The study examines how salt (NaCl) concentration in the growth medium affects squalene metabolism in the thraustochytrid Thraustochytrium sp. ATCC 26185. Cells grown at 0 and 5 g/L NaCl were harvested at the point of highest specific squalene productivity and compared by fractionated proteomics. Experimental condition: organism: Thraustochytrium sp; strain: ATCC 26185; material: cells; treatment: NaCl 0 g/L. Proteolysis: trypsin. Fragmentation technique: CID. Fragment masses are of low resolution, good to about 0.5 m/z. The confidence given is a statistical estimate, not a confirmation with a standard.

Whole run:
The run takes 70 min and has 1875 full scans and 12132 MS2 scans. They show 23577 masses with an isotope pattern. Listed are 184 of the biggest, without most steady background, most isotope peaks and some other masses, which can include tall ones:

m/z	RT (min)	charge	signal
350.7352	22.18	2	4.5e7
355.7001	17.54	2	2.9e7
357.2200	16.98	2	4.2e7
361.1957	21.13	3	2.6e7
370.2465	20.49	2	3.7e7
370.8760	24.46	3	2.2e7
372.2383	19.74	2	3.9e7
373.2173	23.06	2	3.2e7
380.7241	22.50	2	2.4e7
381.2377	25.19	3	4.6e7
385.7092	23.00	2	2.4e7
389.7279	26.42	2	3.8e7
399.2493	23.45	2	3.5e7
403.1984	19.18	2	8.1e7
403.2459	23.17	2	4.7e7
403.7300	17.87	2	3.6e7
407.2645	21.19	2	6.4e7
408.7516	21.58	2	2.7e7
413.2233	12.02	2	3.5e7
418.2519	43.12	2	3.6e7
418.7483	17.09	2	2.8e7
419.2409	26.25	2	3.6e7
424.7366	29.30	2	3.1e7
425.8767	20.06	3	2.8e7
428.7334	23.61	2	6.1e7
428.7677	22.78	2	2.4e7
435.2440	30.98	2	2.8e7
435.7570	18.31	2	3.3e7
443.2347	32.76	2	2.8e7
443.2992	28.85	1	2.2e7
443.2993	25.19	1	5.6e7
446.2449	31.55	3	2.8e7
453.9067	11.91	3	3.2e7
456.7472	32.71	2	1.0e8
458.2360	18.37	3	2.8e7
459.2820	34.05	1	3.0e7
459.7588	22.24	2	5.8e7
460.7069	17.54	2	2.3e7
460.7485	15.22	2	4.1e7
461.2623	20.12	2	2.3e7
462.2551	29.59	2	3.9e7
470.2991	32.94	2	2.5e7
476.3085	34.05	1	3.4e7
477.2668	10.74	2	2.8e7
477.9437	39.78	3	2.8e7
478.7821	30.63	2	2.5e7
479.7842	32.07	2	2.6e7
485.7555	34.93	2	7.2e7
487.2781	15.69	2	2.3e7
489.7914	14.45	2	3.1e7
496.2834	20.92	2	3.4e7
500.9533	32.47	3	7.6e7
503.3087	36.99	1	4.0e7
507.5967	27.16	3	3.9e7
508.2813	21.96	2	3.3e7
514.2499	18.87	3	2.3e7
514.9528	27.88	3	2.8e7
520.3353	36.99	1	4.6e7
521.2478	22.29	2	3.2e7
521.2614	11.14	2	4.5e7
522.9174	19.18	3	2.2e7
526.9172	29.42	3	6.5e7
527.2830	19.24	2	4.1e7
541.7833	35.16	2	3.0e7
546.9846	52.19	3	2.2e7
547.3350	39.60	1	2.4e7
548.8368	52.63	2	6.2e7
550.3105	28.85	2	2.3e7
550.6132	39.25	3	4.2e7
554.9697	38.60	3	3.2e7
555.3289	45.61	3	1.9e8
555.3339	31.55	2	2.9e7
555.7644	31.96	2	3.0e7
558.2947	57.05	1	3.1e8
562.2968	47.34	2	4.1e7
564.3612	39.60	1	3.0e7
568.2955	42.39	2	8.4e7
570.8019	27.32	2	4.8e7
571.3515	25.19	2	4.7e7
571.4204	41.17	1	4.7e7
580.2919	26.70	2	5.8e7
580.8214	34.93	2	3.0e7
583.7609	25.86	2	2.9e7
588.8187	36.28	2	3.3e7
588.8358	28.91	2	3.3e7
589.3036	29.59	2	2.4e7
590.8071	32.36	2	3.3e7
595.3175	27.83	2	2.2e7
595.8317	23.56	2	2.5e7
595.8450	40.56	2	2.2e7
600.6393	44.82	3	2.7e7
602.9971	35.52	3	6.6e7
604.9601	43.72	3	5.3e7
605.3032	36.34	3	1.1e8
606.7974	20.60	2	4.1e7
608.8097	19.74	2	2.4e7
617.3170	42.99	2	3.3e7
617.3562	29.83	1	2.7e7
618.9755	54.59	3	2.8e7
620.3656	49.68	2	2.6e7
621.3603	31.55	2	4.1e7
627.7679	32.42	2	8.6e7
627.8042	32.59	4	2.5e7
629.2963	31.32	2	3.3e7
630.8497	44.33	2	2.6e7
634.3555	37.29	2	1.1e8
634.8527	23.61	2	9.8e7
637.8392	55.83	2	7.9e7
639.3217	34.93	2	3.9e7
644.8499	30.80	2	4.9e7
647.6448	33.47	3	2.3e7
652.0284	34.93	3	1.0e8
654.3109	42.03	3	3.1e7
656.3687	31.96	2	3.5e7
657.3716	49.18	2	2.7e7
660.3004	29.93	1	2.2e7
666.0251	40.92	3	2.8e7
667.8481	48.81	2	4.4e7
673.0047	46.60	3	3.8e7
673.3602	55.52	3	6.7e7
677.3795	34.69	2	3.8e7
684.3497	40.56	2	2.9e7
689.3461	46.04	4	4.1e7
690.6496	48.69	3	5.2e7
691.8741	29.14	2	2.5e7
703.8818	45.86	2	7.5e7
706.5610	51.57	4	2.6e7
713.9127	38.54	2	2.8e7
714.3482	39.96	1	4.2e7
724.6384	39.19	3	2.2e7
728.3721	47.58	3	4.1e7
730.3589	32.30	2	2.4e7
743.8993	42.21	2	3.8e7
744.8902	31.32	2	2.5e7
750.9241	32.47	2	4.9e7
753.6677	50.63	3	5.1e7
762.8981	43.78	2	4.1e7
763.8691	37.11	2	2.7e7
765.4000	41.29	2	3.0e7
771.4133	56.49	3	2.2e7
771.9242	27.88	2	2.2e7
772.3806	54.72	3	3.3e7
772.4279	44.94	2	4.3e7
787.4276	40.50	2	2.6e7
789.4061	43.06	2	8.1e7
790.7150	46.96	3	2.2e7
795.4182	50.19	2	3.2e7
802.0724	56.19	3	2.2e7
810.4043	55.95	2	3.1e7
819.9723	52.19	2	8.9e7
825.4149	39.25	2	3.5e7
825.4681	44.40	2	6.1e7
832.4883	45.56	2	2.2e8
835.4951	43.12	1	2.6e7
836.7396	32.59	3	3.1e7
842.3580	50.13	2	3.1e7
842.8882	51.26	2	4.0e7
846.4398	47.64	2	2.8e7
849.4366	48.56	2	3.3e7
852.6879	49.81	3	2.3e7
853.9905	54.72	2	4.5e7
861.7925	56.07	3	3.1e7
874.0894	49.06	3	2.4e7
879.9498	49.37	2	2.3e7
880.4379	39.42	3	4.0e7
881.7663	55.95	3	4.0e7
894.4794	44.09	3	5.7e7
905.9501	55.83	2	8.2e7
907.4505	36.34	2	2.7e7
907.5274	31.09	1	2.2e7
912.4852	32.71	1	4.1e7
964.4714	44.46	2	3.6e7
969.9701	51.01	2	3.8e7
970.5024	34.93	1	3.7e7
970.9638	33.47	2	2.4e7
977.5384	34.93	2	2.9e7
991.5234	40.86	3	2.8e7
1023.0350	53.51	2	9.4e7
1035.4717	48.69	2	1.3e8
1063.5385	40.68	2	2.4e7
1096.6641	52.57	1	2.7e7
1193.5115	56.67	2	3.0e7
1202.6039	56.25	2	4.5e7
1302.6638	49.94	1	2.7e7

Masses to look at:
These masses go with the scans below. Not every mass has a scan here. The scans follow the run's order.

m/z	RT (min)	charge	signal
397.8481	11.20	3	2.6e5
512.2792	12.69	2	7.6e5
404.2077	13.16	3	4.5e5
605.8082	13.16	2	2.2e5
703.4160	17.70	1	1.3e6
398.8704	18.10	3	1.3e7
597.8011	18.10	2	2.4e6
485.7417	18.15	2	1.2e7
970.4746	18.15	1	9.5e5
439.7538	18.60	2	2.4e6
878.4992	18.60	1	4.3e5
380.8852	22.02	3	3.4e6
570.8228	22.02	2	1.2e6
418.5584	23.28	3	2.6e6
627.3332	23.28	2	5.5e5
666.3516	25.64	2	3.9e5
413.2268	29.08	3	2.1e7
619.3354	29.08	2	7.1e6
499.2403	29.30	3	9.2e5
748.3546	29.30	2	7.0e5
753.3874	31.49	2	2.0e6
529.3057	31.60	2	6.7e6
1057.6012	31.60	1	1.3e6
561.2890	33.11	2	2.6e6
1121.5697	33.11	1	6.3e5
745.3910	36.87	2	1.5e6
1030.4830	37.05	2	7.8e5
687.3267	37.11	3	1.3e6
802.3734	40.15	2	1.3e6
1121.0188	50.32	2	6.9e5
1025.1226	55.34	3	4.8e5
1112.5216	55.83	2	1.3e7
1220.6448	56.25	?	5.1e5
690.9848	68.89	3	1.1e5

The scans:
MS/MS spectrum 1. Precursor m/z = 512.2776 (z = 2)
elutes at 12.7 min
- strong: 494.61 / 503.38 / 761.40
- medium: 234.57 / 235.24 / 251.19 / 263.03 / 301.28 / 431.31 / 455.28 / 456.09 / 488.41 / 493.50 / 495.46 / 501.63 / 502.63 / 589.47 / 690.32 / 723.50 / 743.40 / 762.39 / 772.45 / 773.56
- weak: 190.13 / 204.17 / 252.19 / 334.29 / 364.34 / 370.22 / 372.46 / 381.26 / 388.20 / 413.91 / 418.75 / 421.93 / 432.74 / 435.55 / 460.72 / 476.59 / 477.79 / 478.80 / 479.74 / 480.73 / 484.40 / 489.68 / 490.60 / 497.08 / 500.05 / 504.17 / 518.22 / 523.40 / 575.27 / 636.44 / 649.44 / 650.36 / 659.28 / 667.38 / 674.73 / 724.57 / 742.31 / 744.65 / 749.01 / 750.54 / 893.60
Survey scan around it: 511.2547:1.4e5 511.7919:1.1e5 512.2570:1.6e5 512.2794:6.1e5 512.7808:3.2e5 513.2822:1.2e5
Peak labels: y2 +GK 204.17; y4 +VQ 431.31; y5 +G 488.41; y6 +T 589.47; y7 +T 690.32; y8 +A 761.40; b2 +YV 263.03; b3 +A 334.29; y8-H2O 743.40; b5-H2O 518.22; b6-H2O 575.27; a2 235.24; precursor-H2O^2+ 503.38; y8 M+1 762.39
Putative IDs:
  YVATTGVQGK	secure

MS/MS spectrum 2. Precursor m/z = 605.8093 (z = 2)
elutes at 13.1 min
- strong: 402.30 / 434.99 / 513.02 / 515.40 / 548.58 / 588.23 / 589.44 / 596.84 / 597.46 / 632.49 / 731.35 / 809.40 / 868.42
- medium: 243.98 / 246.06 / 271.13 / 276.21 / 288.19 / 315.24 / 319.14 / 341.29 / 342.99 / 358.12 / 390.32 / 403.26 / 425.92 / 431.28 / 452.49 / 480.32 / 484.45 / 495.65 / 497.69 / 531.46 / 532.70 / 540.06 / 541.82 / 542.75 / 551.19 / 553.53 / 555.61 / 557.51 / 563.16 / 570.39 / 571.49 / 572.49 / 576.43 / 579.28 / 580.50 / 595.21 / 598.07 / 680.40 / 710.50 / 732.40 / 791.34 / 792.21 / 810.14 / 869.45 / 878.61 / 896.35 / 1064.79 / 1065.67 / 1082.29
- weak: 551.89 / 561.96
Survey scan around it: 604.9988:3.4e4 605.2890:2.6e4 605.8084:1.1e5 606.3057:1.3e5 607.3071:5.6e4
Peak labels: y3 +PAK 315.24; y4 +S 402.30; y5 +E 531.46; y6 +T 632.49; y7 +V 731.35; y8 +H 868.42; y8^2+ 434.99; y9^2+ +V 484.45; y10^2+ +G 513.02; y11^2+ +A 548.58; b3 +DAG 243.98; b4 +V 342.99; b5 +H 480.32; b6 +V 579.28; b7 +T 680.40; b8 +E 809.40; b9 +S 896.35; b8-H2O 791.34; precursor-H2O^2+ 596.84; y4 M+1 403.26; y7 M+1 732.40; b8-H2O M+1 792.21; y8 M+1 869.45
Putative IDs:
  DAGVHVTESPAK	secure

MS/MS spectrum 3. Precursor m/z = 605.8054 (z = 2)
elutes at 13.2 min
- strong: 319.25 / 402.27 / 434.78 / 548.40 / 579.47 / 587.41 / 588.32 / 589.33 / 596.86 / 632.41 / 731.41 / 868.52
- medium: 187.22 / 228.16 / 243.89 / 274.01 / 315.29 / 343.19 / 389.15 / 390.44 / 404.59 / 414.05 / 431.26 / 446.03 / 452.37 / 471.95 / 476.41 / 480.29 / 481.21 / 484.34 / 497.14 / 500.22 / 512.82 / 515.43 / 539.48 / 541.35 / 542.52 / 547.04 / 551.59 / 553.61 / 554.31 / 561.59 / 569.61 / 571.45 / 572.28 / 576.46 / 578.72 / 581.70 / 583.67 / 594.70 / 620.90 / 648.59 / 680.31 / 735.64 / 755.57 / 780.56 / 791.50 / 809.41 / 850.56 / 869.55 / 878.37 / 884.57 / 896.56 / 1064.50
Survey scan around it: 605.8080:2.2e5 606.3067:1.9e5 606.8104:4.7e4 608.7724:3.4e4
Same precursor as scan 2 and at about the same time. Recurring here: that scan's y4, y6, y7, y8, y8^2+, y9^2+, y10^2+ and y11^2+.
Peak labels: y3 +PAK 315.29; y4 +S 402.27; y6 +TE 632.41; y7 +V 731.41; y8 +H 868.52; y8^2+ 434.78; y9^2+ +V 484.34; y10^2+ +G 512.82; y11^2+ +A 548.40; b2 +DA 187.22; b4 +GV 343.19; b5 +H 480.29; b6 +V 579.47; b7 +T 680.31; b8 +E 809.41; b9 +S 896.56; b11 +PA 1064.50; b8-H2O 791.50; b9-H2O 878.37; a5 452.37; precursor-H2O^2+ 596.86; b5 M+1 481.21; y8 M+1 869.55
Putative IDs:
  DAGVHVTESPAK	secure

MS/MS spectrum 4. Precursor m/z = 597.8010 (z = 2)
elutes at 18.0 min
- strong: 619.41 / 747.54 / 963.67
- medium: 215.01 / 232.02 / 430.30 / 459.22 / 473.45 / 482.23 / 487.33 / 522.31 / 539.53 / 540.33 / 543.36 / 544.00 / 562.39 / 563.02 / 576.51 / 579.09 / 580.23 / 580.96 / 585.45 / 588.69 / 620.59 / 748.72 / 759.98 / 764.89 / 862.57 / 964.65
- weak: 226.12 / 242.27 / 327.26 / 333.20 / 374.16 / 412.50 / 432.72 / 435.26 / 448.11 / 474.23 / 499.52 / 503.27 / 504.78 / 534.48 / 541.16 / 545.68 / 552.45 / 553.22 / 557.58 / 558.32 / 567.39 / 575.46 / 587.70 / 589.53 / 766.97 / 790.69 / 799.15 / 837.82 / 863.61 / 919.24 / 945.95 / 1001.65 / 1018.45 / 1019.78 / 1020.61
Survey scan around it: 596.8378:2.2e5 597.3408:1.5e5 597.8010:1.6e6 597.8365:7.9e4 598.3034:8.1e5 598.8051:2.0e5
Peak labels: y3 +FIR 435.26; y4 +S 522.31; y5 +P 619.41; y6 +K 747.54; y7 +D 862.57; y8 +T 963.67; y9^2+ +C[Carbamidomethyl] 562.39; b3 +AC[Carbamidomethyl]T 333.20; b4 +D 448.11; b9 1020.61; y8-H2O^2+ 473.45; b4-H2O 430.30; b5-H2O 558.32; precursor-H2O^2+ 588.69; y5 M+1 620.59; y6 M+1 748.72; y7 M+1 863.61; y8 M+1 964.65
Putative IDs:
  AC[Carbamidomethyl]TDKPSFIR	secure

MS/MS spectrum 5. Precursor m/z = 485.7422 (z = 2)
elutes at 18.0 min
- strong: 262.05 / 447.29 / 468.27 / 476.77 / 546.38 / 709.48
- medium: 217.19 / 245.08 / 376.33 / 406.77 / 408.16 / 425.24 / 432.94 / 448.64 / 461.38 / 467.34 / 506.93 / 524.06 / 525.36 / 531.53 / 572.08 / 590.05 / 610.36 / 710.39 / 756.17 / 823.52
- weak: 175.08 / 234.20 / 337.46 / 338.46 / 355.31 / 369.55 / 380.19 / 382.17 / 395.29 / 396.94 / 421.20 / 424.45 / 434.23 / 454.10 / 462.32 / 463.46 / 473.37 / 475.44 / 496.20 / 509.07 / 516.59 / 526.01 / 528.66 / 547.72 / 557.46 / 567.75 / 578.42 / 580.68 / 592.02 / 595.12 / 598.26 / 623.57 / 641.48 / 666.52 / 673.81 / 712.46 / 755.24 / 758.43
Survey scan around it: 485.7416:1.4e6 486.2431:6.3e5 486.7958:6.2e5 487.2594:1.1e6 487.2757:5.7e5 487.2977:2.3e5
Peak labels: y1 +R 175.08; y3 +NS 376.33; y4 +A 447.29; y5 +V 546.38; y6 +Y 709.48; y7 +N 823.52; b3 +FNY 425.24; b2-NH3 245.08; b3-NH3 408.16; b5-NH3 578.42; a2 234.20; b2 or y2 262.05; precursor-H2O^2+ 476.77; y6 M+1 710.39
Putative IDs:
  FNYVANSR	secure

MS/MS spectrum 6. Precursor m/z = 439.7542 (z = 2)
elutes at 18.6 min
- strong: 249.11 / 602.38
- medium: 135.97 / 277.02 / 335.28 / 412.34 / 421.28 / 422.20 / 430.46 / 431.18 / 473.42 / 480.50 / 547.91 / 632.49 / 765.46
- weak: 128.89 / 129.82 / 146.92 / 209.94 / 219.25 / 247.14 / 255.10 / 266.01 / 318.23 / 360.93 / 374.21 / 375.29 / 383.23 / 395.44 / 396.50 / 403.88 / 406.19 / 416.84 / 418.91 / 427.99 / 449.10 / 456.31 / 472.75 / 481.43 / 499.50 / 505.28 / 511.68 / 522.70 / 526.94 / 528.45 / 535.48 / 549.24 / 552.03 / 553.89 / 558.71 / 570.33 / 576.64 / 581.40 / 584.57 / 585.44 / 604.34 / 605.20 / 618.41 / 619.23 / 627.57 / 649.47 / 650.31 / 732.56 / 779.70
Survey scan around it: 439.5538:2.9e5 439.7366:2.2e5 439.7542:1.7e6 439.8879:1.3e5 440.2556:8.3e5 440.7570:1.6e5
Peak labels: y3 +VQK 374.21; y4 +V 473.42; y5 +E 602.38; y6 +Y 765.46; y6^2+ 383.23; b2 +LY 277.02; b3 +E 406.19; b4 +V 505.28; b5 +V 604.34; a2 249.11; Y immonium 135.97; b5 M+1 605.20
Putative IDs:
  LYEVVQK	secure

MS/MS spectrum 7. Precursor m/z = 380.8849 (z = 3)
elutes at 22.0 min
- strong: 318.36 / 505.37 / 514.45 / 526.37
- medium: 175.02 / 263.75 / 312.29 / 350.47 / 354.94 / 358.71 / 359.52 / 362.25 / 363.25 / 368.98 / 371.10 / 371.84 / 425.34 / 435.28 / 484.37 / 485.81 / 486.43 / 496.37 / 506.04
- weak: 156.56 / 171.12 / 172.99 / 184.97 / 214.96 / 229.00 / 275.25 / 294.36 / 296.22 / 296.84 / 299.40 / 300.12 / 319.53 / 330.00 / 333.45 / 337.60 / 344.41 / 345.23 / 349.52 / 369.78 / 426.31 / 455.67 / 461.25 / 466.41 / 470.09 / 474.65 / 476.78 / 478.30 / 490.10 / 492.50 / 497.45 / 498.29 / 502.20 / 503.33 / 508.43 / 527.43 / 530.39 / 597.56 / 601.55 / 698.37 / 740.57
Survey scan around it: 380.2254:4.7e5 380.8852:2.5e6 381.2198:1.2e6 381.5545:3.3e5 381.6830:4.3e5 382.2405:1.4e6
Peak labels: y2 +HR 312.29; y3 +L 425.34; y4 +T 526.37; y4^2+ 263.75; y6 +TI 740.57; y6^2+ 371.10; y7^2+ +E 435.28; y8^2+ +T 485.81; y9^2+ +G 514.45; b2 +IG 171.12; y8-H2O^3+ 318.36; y9-H2O^2+ 505.37; y4 M+1 527.43
Putative IDs:
  IGTETITLHR	secure

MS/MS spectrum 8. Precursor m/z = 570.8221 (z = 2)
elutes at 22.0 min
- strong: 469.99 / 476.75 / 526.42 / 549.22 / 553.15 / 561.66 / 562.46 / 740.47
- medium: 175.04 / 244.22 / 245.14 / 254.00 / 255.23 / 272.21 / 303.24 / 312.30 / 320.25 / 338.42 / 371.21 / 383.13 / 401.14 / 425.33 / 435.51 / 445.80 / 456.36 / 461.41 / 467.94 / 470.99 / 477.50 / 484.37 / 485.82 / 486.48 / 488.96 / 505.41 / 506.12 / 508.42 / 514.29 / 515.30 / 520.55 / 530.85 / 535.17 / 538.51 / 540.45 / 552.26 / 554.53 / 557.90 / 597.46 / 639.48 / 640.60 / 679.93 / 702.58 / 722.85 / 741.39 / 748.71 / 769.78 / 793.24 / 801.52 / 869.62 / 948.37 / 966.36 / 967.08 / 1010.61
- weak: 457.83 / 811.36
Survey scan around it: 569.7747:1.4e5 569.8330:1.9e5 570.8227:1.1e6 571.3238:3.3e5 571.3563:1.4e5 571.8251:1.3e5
The same neutral mass as scan 7, in a different charge state and at about the same time. Recurring here: scan 7's y2, y3, y4, y6, y7^2+, y8^2+ and y9^2+.
Peak labels: y2 +HR 312.30; y3 +L 425.33; y4 +T 526.42; y5 +I 639.48; y5^2+ 320.25; y6 +T 740.47; y7 +E 869.62; y7^2+ 435.51; y8^2+ +T 485.82; y9^2+ +G 514.29; b3 +IGT 272.21; b4 +E 401.14; y4-H2O 508.42; y9-NH3 1010.61; y9-H2O^2+ 505.41; b3-NH3 255.23; b5-H2O 484.37; b6-H2O 597.46; a3 244.22; a8 801.52; precursor-H2O^2+ 561.66; y5 M+1 640.60; y6 M+1 741.39
Putative IDs:
  IGTETITLHR	secure

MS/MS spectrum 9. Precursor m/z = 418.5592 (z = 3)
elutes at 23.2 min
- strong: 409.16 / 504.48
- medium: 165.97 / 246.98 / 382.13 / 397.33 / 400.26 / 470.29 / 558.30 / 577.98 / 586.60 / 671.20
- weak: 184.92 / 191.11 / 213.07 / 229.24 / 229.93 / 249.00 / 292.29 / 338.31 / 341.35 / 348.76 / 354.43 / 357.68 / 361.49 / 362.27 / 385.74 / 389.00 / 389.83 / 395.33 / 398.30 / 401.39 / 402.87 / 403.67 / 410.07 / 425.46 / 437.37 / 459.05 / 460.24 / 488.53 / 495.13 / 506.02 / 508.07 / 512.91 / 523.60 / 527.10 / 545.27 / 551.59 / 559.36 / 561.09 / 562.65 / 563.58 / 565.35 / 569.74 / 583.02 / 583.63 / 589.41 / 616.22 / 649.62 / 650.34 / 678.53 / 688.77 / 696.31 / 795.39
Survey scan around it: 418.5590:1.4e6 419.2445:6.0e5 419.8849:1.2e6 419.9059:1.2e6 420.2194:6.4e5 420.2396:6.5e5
Peak labels: y3 +HGK 341.35; y4 +E 470.29; y6 +LL 696.31; y7 +V 795.39; y9^2+ +PD 504.48; y10^2+ +M[Oxidation] 577.98; b2 +VM[Oxidation] 246.98; b5 +PDV 558.30
Putative IDs:
  VM[Oxidation]PDVLLEHGK	secure

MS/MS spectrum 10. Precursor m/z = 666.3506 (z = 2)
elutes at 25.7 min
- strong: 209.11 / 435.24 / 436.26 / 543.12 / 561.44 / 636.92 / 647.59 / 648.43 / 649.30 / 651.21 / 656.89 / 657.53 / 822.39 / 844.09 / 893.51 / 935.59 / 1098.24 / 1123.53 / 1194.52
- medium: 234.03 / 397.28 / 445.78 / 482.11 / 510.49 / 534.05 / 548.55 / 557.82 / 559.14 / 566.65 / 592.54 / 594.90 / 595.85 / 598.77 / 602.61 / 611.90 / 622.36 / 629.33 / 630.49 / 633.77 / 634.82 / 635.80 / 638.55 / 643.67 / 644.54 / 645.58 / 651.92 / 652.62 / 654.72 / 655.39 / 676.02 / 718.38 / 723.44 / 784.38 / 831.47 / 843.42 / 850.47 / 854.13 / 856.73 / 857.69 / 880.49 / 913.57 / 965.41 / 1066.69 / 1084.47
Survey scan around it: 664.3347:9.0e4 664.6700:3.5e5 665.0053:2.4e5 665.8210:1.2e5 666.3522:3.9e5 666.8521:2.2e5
Peak labels: y2 +SK 234.03; y3 +Y 397.28; y4 +L 510.49; y7 +LQV 850.47; y9 +SE 1066.69; y9^2+ 534.05; y10 +G 1123.53; y11 +A 1194.52; b2 +HA 209.11; b5 +GSE 482.11; b7 +LQ 723.44; b8 +V 822.39; b9 +L 935.59; precursor-H2O^2+ 657.53
Putative IDs:
  HAGSELQVLYSK	secure

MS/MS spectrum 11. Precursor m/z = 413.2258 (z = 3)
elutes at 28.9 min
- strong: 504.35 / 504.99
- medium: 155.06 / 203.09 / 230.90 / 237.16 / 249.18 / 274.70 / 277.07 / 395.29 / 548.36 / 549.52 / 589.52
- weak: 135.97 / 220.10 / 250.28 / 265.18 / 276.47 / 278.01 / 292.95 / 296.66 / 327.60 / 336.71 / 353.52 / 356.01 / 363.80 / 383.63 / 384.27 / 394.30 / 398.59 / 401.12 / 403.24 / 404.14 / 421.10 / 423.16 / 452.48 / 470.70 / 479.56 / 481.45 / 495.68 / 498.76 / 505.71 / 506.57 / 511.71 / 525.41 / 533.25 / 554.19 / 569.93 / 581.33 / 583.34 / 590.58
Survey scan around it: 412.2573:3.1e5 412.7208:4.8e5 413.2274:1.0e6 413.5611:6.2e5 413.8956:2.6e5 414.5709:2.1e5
Relative to scan 9, the neutral mass is about 16.00 Da lighter. Shared peaks include that scan's y9^2+. Moved by the same mass, divided by the ion's charge: that scan's b2 to 230.90, y10^2+ to 569.93.
Peak labels: y5 583.34; y9^2+ 504.35; y10^2+ +M 569.93; b2 +VM 230.90; a2 203.09
Putative IDs:
  VMPDVLLEHGK	probable

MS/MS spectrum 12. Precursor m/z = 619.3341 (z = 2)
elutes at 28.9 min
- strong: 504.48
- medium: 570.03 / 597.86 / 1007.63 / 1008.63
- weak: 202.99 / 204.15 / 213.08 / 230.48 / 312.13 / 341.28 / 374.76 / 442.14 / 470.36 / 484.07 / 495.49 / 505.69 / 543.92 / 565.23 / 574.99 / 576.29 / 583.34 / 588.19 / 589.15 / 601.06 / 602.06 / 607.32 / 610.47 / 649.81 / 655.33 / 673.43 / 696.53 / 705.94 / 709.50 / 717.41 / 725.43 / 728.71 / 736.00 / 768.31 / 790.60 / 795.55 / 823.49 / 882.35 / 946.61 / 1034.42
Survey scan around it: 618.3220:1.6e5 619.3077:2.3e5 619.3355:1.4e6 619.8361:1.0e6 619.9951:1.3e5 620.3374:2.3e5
Same neutral mass as scan 11, at another charge and at about the same time. The peaks in common include that scan's y5, y9^2+ and y10^2+.
Peak labels: y4 470.36; y5 +L 583.34; y6 +L 696.53; y7 +V 795.55; y9 +PD 1007.63; y9^2+ 504.48; y10^2+ +M 570.03; b6 655.33; y9-H2O^2+ 495.49; b2-H2O 213.08; precursor-H2O^2+ 610.47; y9 M+1 1008.63
Putative IDs:
  VMPDVLLEHGK	secure

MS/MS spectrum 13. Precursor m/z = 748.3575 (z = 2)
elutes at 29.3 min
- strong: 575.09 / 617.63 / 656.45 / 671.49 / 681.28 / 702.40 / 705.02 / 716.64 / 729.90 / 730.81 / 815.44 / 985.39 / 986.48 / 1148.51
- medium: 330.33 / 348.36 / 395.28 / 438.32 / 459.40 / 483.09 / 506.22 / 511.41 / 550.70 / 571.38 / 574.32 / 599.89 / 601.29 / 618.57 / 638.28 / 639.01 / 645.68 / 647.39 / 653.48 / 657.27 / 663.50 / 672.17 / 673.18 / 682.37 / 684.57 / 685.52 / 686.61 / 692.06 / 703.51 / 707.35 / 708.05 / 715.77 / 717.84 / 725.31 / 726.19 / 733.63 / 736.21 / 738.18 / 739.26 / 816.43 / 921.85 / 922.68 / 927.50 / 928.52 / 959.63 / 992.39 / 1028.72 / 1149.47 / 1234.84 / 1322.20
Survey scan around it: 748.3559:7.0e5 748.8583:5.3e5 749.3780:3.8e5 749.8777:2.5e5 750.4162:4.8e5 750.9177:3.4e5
Peak labels: y3 +M[Oxidation]HR 459.40; y4 +D 574.32; y5 +Q 702.40; y6 +L 815.44; y7 +I 928.52; y8 +G 985.39; y9 +Y 1148.51; y9^2+ 575.09; y10^2+ +Y 656.45; y11^2+ +P 705.02; b3 +SPY 348.36; b4 +Y 511.41; b6 +GI 681.28; b3-H2O 330.33; b6-H2O 663.50; precursor-H2O^2+ 739.26; b6 M+1 682.37; y5 M+1 703.51; y6 M+1 816.43; y8 M+1 986.48; y9 M+1 1149.47
Putative IDs:
  SPYYGILQDM[Oxidation]HR	secure

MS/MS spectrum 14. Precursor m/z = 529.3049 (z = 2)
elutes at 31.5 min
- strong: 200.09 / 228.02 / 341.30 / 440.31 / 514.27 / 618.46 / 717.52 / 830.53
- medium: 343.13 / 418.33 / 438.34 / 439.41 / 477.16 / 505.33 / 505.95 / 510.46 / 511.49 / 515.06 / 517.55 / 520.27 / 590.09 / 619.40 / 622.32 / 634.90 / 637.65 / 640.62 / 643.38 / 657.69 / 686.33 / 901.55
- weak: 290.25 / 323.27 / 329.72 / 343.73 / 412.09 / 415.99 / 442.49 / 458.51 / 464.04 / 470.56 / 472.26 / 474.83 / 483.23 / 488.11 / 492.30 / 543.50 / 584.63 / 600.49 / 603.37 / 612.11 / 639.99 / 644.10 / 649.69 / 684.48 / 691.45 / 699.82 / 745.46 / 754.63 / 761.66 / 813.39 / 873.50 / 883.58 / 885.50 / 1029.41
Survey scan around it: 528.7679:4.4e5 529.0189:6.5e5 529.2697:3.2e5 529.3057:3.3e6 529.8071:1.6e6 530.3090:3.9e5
Peak labels: y2 +DR 290.25; y3 +Q 418.33; y5 +SI 618.46; y6 +V 717.52; y7 +L 830.53; b2 +NI 228.02; b3 +L 341.30; b4 +V 440.31; b6 +SI 640.62; b8 +QD 883.58; y5-H2O 600.49; b3-H2O 323.27; b5-NH3 510.46; b6-H2O 622.32; a2 200.09; precursor-H2O^2+ 520.27; y5 M+1 619.40
Putative IDs:
  NILVSIQDR	secure

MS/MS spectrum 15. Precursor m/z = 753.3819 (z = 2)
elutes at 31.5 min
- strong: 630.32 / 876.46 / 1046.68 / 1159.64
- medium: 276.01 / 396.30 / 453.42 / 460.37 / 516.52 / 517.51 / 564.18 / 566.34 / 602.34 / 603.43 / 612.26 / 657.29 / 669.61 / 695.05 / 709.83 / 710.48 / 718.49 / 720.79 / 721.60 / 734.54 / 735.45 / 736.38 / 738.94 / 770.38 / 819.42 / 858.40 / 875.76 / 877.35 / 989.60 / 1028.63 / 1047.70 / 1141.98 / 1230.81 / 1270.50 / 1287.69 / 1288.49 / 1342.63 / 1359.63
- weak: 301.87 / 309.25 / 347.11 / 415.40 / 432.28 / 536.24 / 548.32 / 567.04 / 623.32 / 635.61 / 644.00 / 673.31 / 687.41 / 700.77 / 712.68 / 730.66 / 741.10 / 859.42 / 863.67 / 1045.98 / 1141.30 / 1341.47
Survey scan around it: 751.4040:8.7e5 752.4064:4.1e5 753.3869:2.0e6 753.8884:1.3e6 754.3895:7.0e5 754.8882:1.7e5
Peak labels: y5 516.52; y7 +DS 718.49; y8 +T 819.42; y9 +G 876.46; y10 +L 989.60; y11 +G 1046.68; y12 +L 1159.64; y13 +A 1230.81; y14 +G 1287.69; b3 +AM[Oxidation]G 276.01; b4 +A 347.11; b5 +L 460.37; b6 +G 517.51; b7 +L 630.32; b8 +G 687.41; b15 1359.63; y9-H2O 858.40; y11-H2O 1028.63; b7-H2O 612.26; b9-H2O 770.38; b15-NH3 1342.63; a5 432.28; a7 602.34; y9 M+1 877.35; y11 M+1 1047.70
Putative IDs:
  AM[Oxidation]GALGLGTDSANLAK	secure

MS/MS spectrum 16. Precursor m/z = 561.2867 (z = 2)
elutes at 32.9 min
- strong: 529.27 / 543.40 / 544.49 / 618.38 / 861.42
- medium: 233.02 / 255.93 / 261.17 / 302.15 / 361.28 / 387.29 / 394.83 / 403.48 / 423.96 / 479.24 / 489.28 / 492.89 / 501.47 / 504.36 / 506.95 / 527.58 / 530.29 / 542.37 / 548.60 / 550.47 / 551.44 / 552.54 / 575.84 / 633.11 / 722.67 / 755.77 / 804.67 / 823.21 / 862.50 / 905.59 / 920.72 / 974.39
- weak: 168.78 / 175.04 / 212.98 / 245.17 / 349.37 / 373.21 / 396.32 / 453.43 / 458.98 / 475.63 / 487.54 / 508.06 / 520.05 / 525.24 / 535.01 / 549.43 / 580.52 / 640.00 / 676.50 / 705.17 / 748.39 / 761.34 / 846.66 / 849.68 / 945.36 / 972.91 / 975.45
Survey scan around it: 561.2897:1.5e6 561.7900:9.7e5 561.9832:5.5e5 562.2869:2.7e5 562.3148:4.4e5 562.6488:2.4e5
Peak labels: y3 +TLK 361.28; y4 +Q 489.28; y5 +E 618.38; y6 +W 804.67; y7 +G 861.42; b2 +M[Oxidation]L 261.17; b4 +GW 504.36; b6 +EQ 761.34; a2 233.02; precursor-H2O^2+ 552.54
Putative IDs:
  M[Oxidation]LGWEQTLK	secure

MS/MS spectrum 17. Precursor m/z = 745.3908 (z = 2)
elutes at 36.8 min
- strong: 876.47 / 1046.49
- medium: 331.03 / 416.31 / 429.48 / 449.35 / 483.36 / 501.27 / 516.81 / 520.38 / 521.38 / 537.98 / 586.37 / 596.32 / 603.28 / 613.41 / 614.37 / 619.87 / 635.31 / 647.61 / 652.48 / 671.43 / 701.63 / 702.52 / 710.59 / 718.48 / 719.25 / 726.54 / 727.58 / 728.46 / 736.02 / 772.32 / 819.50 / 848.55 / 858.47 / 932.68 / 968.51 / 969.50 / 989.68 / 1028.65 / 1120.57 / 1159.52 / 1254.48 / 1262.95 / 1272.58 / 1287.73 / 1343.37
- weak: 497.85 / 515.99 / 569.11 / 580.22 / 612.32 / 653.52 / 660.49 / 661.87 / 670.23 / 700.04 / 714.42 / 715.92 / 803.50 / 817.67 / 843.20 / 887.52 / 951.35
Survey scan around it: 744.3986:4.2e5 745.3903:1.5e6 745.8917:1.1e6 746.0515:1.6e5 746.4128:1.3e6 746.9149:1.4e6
Compared with scan 15, the neutral mass is about 15.98 Da lighter. Shared peaks include that scan's y7, y8, y9, y10, y11 and y14. Moved by the same mass: that scan's b6 to 501.27, b7 to 614.37, b8 to 671.43.
Peak labels: y6 603.28; y7 +D 718.48; y8 +T 819.50; y9 +G 876.47; y10 +L 989.68; y11 +G 1046.49; y14 +GAL 1287.73; b6 501.27; b7 +L 614.37; b8 +G 671.43; b9 +T 772.32; b10 +D 887.52; b14 1272.58; y9-H2O 858.47; y11-H2O 1028.65; b6-H2O 483.36; b7-H2O 596.32; a5 416.31; a7 or y6-NH3 586.37; b13 or y12 1159.52
Putative IDs:
  AMGALGLGTDSANLAK	secure

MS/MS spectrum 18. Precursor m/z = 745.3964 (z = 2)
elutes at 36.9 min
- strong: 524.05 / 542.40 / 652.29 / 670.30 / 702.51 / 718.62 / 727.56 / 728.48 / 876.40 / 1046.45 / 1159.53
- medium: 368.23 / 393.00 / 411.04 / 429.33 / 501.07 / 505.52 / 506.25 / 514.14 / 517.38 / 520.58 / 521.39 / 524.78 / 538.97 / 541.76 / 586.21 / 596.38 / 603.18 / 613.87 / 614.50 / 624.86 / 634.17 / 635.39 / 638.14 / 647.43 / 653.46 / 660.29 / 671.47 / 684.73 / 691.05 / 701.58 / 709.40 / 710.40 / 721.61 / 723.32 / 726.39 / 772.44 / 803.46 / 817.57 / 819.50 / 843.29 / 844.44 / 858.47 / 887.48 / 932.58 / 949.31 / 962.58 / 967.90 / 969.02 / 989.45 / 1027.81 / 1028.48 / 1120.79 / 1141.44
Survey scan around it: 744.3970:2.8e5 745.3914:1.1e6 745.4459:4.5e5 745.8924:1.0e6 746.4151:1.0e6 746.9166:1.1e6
Same precursor as scan 17 and at about the same time. Shared peaks include scan 17's b6, b9, b10, y6, y8, y9, y10 and y11.
Peak labels: y6 603.18; y8 +TD 819.50; y9 +G 876.40; y10 +L 989.45; y11 +G 1046.45; y11^2+ 524.05; b6 501.07; b9 +LGT 772.44; b10 +D 887.48; b7-H2O 596.38; a7 or y6-NH3 586.21; y12 or b13 1159.53
Putative IDs:
  AMGALGLGTDSANLAK	probable

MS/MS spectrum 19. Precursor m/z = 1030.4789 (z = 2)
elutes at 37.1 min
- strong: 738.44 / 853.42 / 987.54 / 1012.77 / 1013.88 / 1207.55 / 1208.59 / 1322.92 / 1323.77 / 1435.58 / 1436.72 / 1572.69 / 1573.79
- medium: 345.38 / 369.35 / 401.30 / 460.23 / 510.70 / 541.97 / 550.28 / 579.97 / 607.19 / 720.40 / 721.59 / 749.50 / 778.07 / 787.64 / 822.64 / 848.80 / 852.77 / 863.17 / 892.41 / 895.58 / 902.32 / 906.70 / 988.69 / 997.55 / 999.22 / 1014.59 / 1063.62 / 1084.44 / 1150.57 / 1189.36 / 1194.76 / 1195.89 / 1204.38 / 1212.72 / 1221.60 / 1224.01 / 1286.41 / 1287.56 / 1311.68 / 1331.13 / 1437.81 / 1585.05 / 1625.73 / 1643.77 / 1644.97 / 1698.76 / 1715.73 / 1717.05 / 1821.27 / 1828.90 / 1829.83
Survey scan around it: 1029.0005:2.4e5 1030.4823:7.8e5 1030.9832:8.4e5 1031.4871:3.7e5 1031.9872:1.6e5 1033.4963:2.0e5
Peak labels: y3 +IGR 345.38; y4 +D 460.23; y6 +C[Carbamidomethyl]E 749.50; y9 +SQV 1063.62; y10 +S 1150.57; y11 +G 1207.55; y13 +LD 1435.58; y14 +H 1572.69; y15 +A 1643.77; y15^2+ 822.64; b7 738.44; b8 +D 853.42; b10 +GS 997.55; b11 +S 1084.44; b12 +Q 1212.72; b13 +V 1311.68; b16 +C[Carbamidomethyl]ED 1715.73; b17 +I 1828.90; y14-H2O^2+ 778.07; y15-H2O 1625.73; b7-H2O 720.40; b9-H2O 892.41; b16-NH3 1698.76; y11 M+1 1208.59; y13 M+1 1436.72; y14 M+1 1573.79; y15 M+1 1644.97
Putative IDs:
  ATMLAHLDGSSQVC[Carbamidomethyl]EDIGR	secure

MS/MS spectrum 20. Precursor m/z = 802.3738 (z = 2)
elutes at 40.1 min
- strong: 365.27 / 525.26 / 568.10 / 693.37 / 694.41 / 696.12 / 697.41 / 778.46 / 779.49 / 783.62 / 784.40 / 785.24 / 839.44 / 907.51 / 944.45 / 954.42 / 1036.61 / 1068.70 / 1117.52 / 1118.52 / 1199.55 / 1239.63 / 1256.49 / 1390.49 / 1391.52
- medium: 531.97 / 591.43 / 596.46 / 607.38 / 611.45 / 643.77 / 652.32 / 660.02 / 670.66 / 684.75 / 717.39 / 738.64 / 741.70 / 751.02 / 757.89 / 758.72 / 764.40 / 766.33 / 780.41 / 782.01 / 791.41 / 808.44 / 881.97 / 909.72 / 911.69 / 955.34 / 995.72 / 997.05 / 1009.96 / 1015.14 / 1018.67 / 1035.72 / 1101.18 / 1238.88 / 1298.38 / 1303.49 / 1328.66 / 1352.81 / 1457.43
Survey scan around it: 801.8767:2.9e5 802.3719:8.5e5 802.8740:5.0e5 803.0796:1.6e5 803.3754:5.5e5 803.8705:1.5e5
Peak labels: y3 +MSK 365.27; y5 +EL 607.38; y7 +NS 808.44; y8 +V 907.51; y9 +E 1036.61; y10 +Y 1199.55; y11 +G 1256.49; y12^2+ +E 693.37; b5 568.10; b6 +E 697.41; b11 1239.63; y7-NH3 791.41; b7-H2O 778.46
Putative IDs:
  AFEGYEVNSELMSK	secure

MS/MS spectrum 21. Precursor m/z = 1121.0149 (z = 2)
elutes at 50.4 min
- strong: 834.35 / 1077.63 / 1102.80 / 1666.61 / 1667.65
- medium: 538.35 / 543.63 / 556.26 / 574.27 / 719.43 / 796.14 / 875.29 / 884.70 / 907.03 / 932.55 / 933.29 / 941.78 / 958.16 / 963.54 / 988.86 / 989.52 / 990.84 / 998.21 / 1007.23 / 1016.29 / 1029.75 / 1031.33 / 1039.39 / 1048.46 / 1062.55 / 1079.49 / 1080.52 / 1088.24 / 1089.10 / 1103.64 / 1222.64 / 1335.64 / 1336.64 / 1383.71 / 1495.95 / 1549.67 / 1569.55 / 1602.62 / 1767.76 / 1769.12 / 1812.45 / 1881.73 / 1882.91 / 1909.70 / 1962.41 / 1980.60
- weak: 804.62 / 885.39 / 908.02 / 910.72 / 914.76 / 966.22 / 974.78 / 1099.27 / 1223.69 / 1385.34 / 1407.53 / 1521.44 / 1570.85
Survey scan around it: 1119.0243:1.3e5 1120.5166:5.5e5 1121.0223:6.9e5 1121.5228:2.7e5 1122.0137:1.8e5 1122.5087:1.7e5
Peak labels: y6 719.43; y7 +D 834.35; y8 +E 963.54; y9 +V 1062.55; y10 +C[Carbamidomethyl] 1222.64; y11 +L 1335.64; y13 +SM[Oxidation] 1569.55; y14 +P 1666.61; y15 +T 1767.76; y16 +N 1881.73; y16^2+ 941.78; y17^2+ +I 998.21; y18^2+ +T 1048.46; b6 574.27; b14 1521.44; b17 +C[Carbamidomethyl]LD 1909.70; y16-H2O^2+ 932.55; b6-H2O 556.26; y10 M+1 1223.69; y11 M+1 1336.64; y14 M+1 1667.65; y16 M+1 1882.91
Putative IDs:
  GSTINTPSM[Oxidation]LC[Carbamidomethyl]VEDC[Carbamidomethyl]LDALK as its M+1 isotope	secure

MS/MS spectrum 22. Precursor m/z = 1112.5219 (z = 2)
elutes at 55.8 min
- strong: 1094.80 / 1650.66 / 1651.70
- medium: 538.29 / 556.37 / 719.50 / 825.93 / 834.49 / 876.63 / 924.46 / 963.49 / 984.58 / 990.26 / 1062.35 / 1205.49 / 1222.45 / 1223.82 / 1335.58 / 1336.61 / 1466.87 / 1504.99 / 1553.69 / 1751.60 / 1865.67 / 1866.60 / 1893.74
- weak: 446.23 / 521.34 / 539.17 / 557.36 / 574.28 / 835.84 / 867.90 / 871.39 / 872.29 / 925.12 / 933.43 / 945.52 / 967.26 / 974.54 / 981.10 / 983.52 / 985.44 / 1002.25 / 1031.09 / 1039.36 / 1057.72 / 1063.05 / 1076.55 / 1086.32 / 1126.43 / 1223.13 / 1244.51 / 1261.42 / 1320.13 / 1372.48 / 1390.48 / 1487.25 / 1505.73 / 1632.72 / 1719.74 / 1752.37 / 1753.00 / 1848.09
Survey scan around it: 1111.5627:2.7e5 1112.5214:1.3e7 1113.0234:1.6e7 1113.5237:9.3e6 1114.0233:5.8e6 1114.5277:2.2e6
Peak labels: y4 446.23; y6 +C[Carbamidomethyl]L 719.50; y7 +D 834.49; y8 +E 963.49; y9 +V 1062.35; y10 +C[Carbamidomethyl] 1222.45; y11 +L 1335.58; y13 +SM 1553.69; y14 +P 1650.66; y14^2+ 825.93; y15 +T 1751.60; y16 +N 1865.67; y16^2+ 933.43; b6 574.28; b10 1002.25; b12 +C[Carbamidomethyl]V 1261.42; b13 +E 1390.48; b14 +D 1505.73; b17 +C[Carbamidomethyl]LD 1893.74; y8-H2O 945.52; y10-NH3 1205.49; y14-H2O 1632.72; y16-H2O^2+ 924.46; b6-H2O 556.37; b9-H2O 871.39; b10-H2O 984.58; b12-NH3 1244.51; b13-H2O 1372.48; a10 974.54; y11 M+1 1336.61; y14 M+1 1651.70; y16 M+1 1866.60
Putative IDs:
  GSTINTPSMLC[Carbamidomethyl]VEDC[Carbamidomethyl]LDALK	secure

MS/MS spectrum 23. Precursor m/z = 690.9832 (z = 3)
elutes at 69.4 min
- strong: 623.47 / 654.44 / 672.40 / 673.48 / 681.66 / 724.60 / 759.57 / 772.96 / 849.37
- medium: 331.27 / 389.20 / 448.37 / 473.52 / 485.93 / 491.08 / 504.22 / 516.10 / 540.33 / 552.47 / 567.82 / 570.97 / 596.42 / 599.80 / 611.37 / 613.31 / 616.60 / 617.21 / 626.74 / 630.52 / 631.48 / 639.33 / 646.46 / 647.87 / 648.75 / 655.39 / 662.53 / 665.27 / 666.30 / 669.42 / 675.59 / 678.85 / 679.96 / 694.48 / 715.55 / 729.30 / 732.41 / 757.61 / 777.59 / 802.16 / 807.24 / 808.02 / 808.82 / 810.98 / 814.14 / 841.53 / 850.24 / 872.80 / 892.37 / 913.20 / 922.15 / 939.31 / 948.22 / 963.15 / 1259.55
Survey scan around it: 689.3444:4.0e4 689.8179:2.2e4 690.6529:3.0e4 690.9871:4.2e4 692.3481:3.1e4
Peak labels: no assignments
Putative IDs: no reliable match

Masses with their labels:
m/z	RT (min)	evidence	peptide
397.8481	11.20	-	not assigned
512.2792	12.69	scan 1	YVATTGVQGK
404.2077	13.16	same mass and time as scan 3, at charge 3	DAGVHVTESPAK
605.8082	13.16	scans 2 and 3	DAGVHVTESPAK
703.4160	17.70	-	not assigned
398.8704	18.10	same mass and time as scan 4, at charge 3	AC[Carbamidomethyl]TDKPSFIR
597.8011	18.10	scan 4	AC[Carbamidomethyl]TDKPSFIR
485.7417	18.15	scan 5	FNYVANSR
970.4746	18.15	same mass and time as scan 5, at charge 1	FNYVANSR
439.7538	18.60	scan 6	LYEVVQK
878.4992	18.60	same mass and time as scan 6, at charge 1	LYEVVQK
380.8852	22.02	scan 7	IGTETITLHR
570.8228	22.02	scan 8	IGTETITLHR
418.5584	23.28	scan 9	VM[Oxidation]PDVLLEHGK
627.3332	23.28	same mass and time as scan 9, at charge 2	VM[Oxidation]PDVLLEHGK
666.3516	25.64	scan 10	HAGSELQVLYSK
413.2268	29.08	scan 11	VMPDVLLEHGK
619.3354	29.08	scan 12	VMPDVLLEHGK
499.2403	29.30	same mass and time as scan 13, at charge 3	SPYYGILQDM[Oxidation]HR
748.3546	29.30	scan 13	SPYYGILQDM[Oxidation]HR
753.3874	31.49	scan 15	AM[Oxidation]GALGLGTDSANLAK
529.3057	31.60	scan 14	NILVSIQDR
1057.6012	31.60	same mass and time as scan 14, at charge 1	NILVSIQDR
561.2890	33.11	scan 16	M[Oxidation]LGWEQTLK
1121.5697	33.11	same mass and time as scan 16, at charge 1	M[Oxidation]LGWEQTLK
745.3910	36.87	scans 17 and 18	AMGALGLGTDSANLAK
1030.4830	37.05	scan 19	ATMLAHLDGSSQVC[Carbamidomethyl]EDIGR
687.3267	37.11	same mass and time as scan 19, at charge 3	ATMLAHLDGSSQVC[Carbamidomethyl]EDIGR
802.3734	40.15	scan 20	AFEGYEVNSELMSK
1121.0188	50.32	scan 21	GSTINTPSM[Oxidation]LC[Carbamidomethyl]VEDC[Carbamidomethyl]LDALK as its M+1 isotope
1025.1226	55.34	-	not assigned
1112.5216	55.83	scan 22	GSTINTPSMLC[Carbamidomethyl]VEDC[Carbamidomethyl]LDALK
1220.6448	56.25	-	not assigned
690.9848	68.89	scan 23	not assigned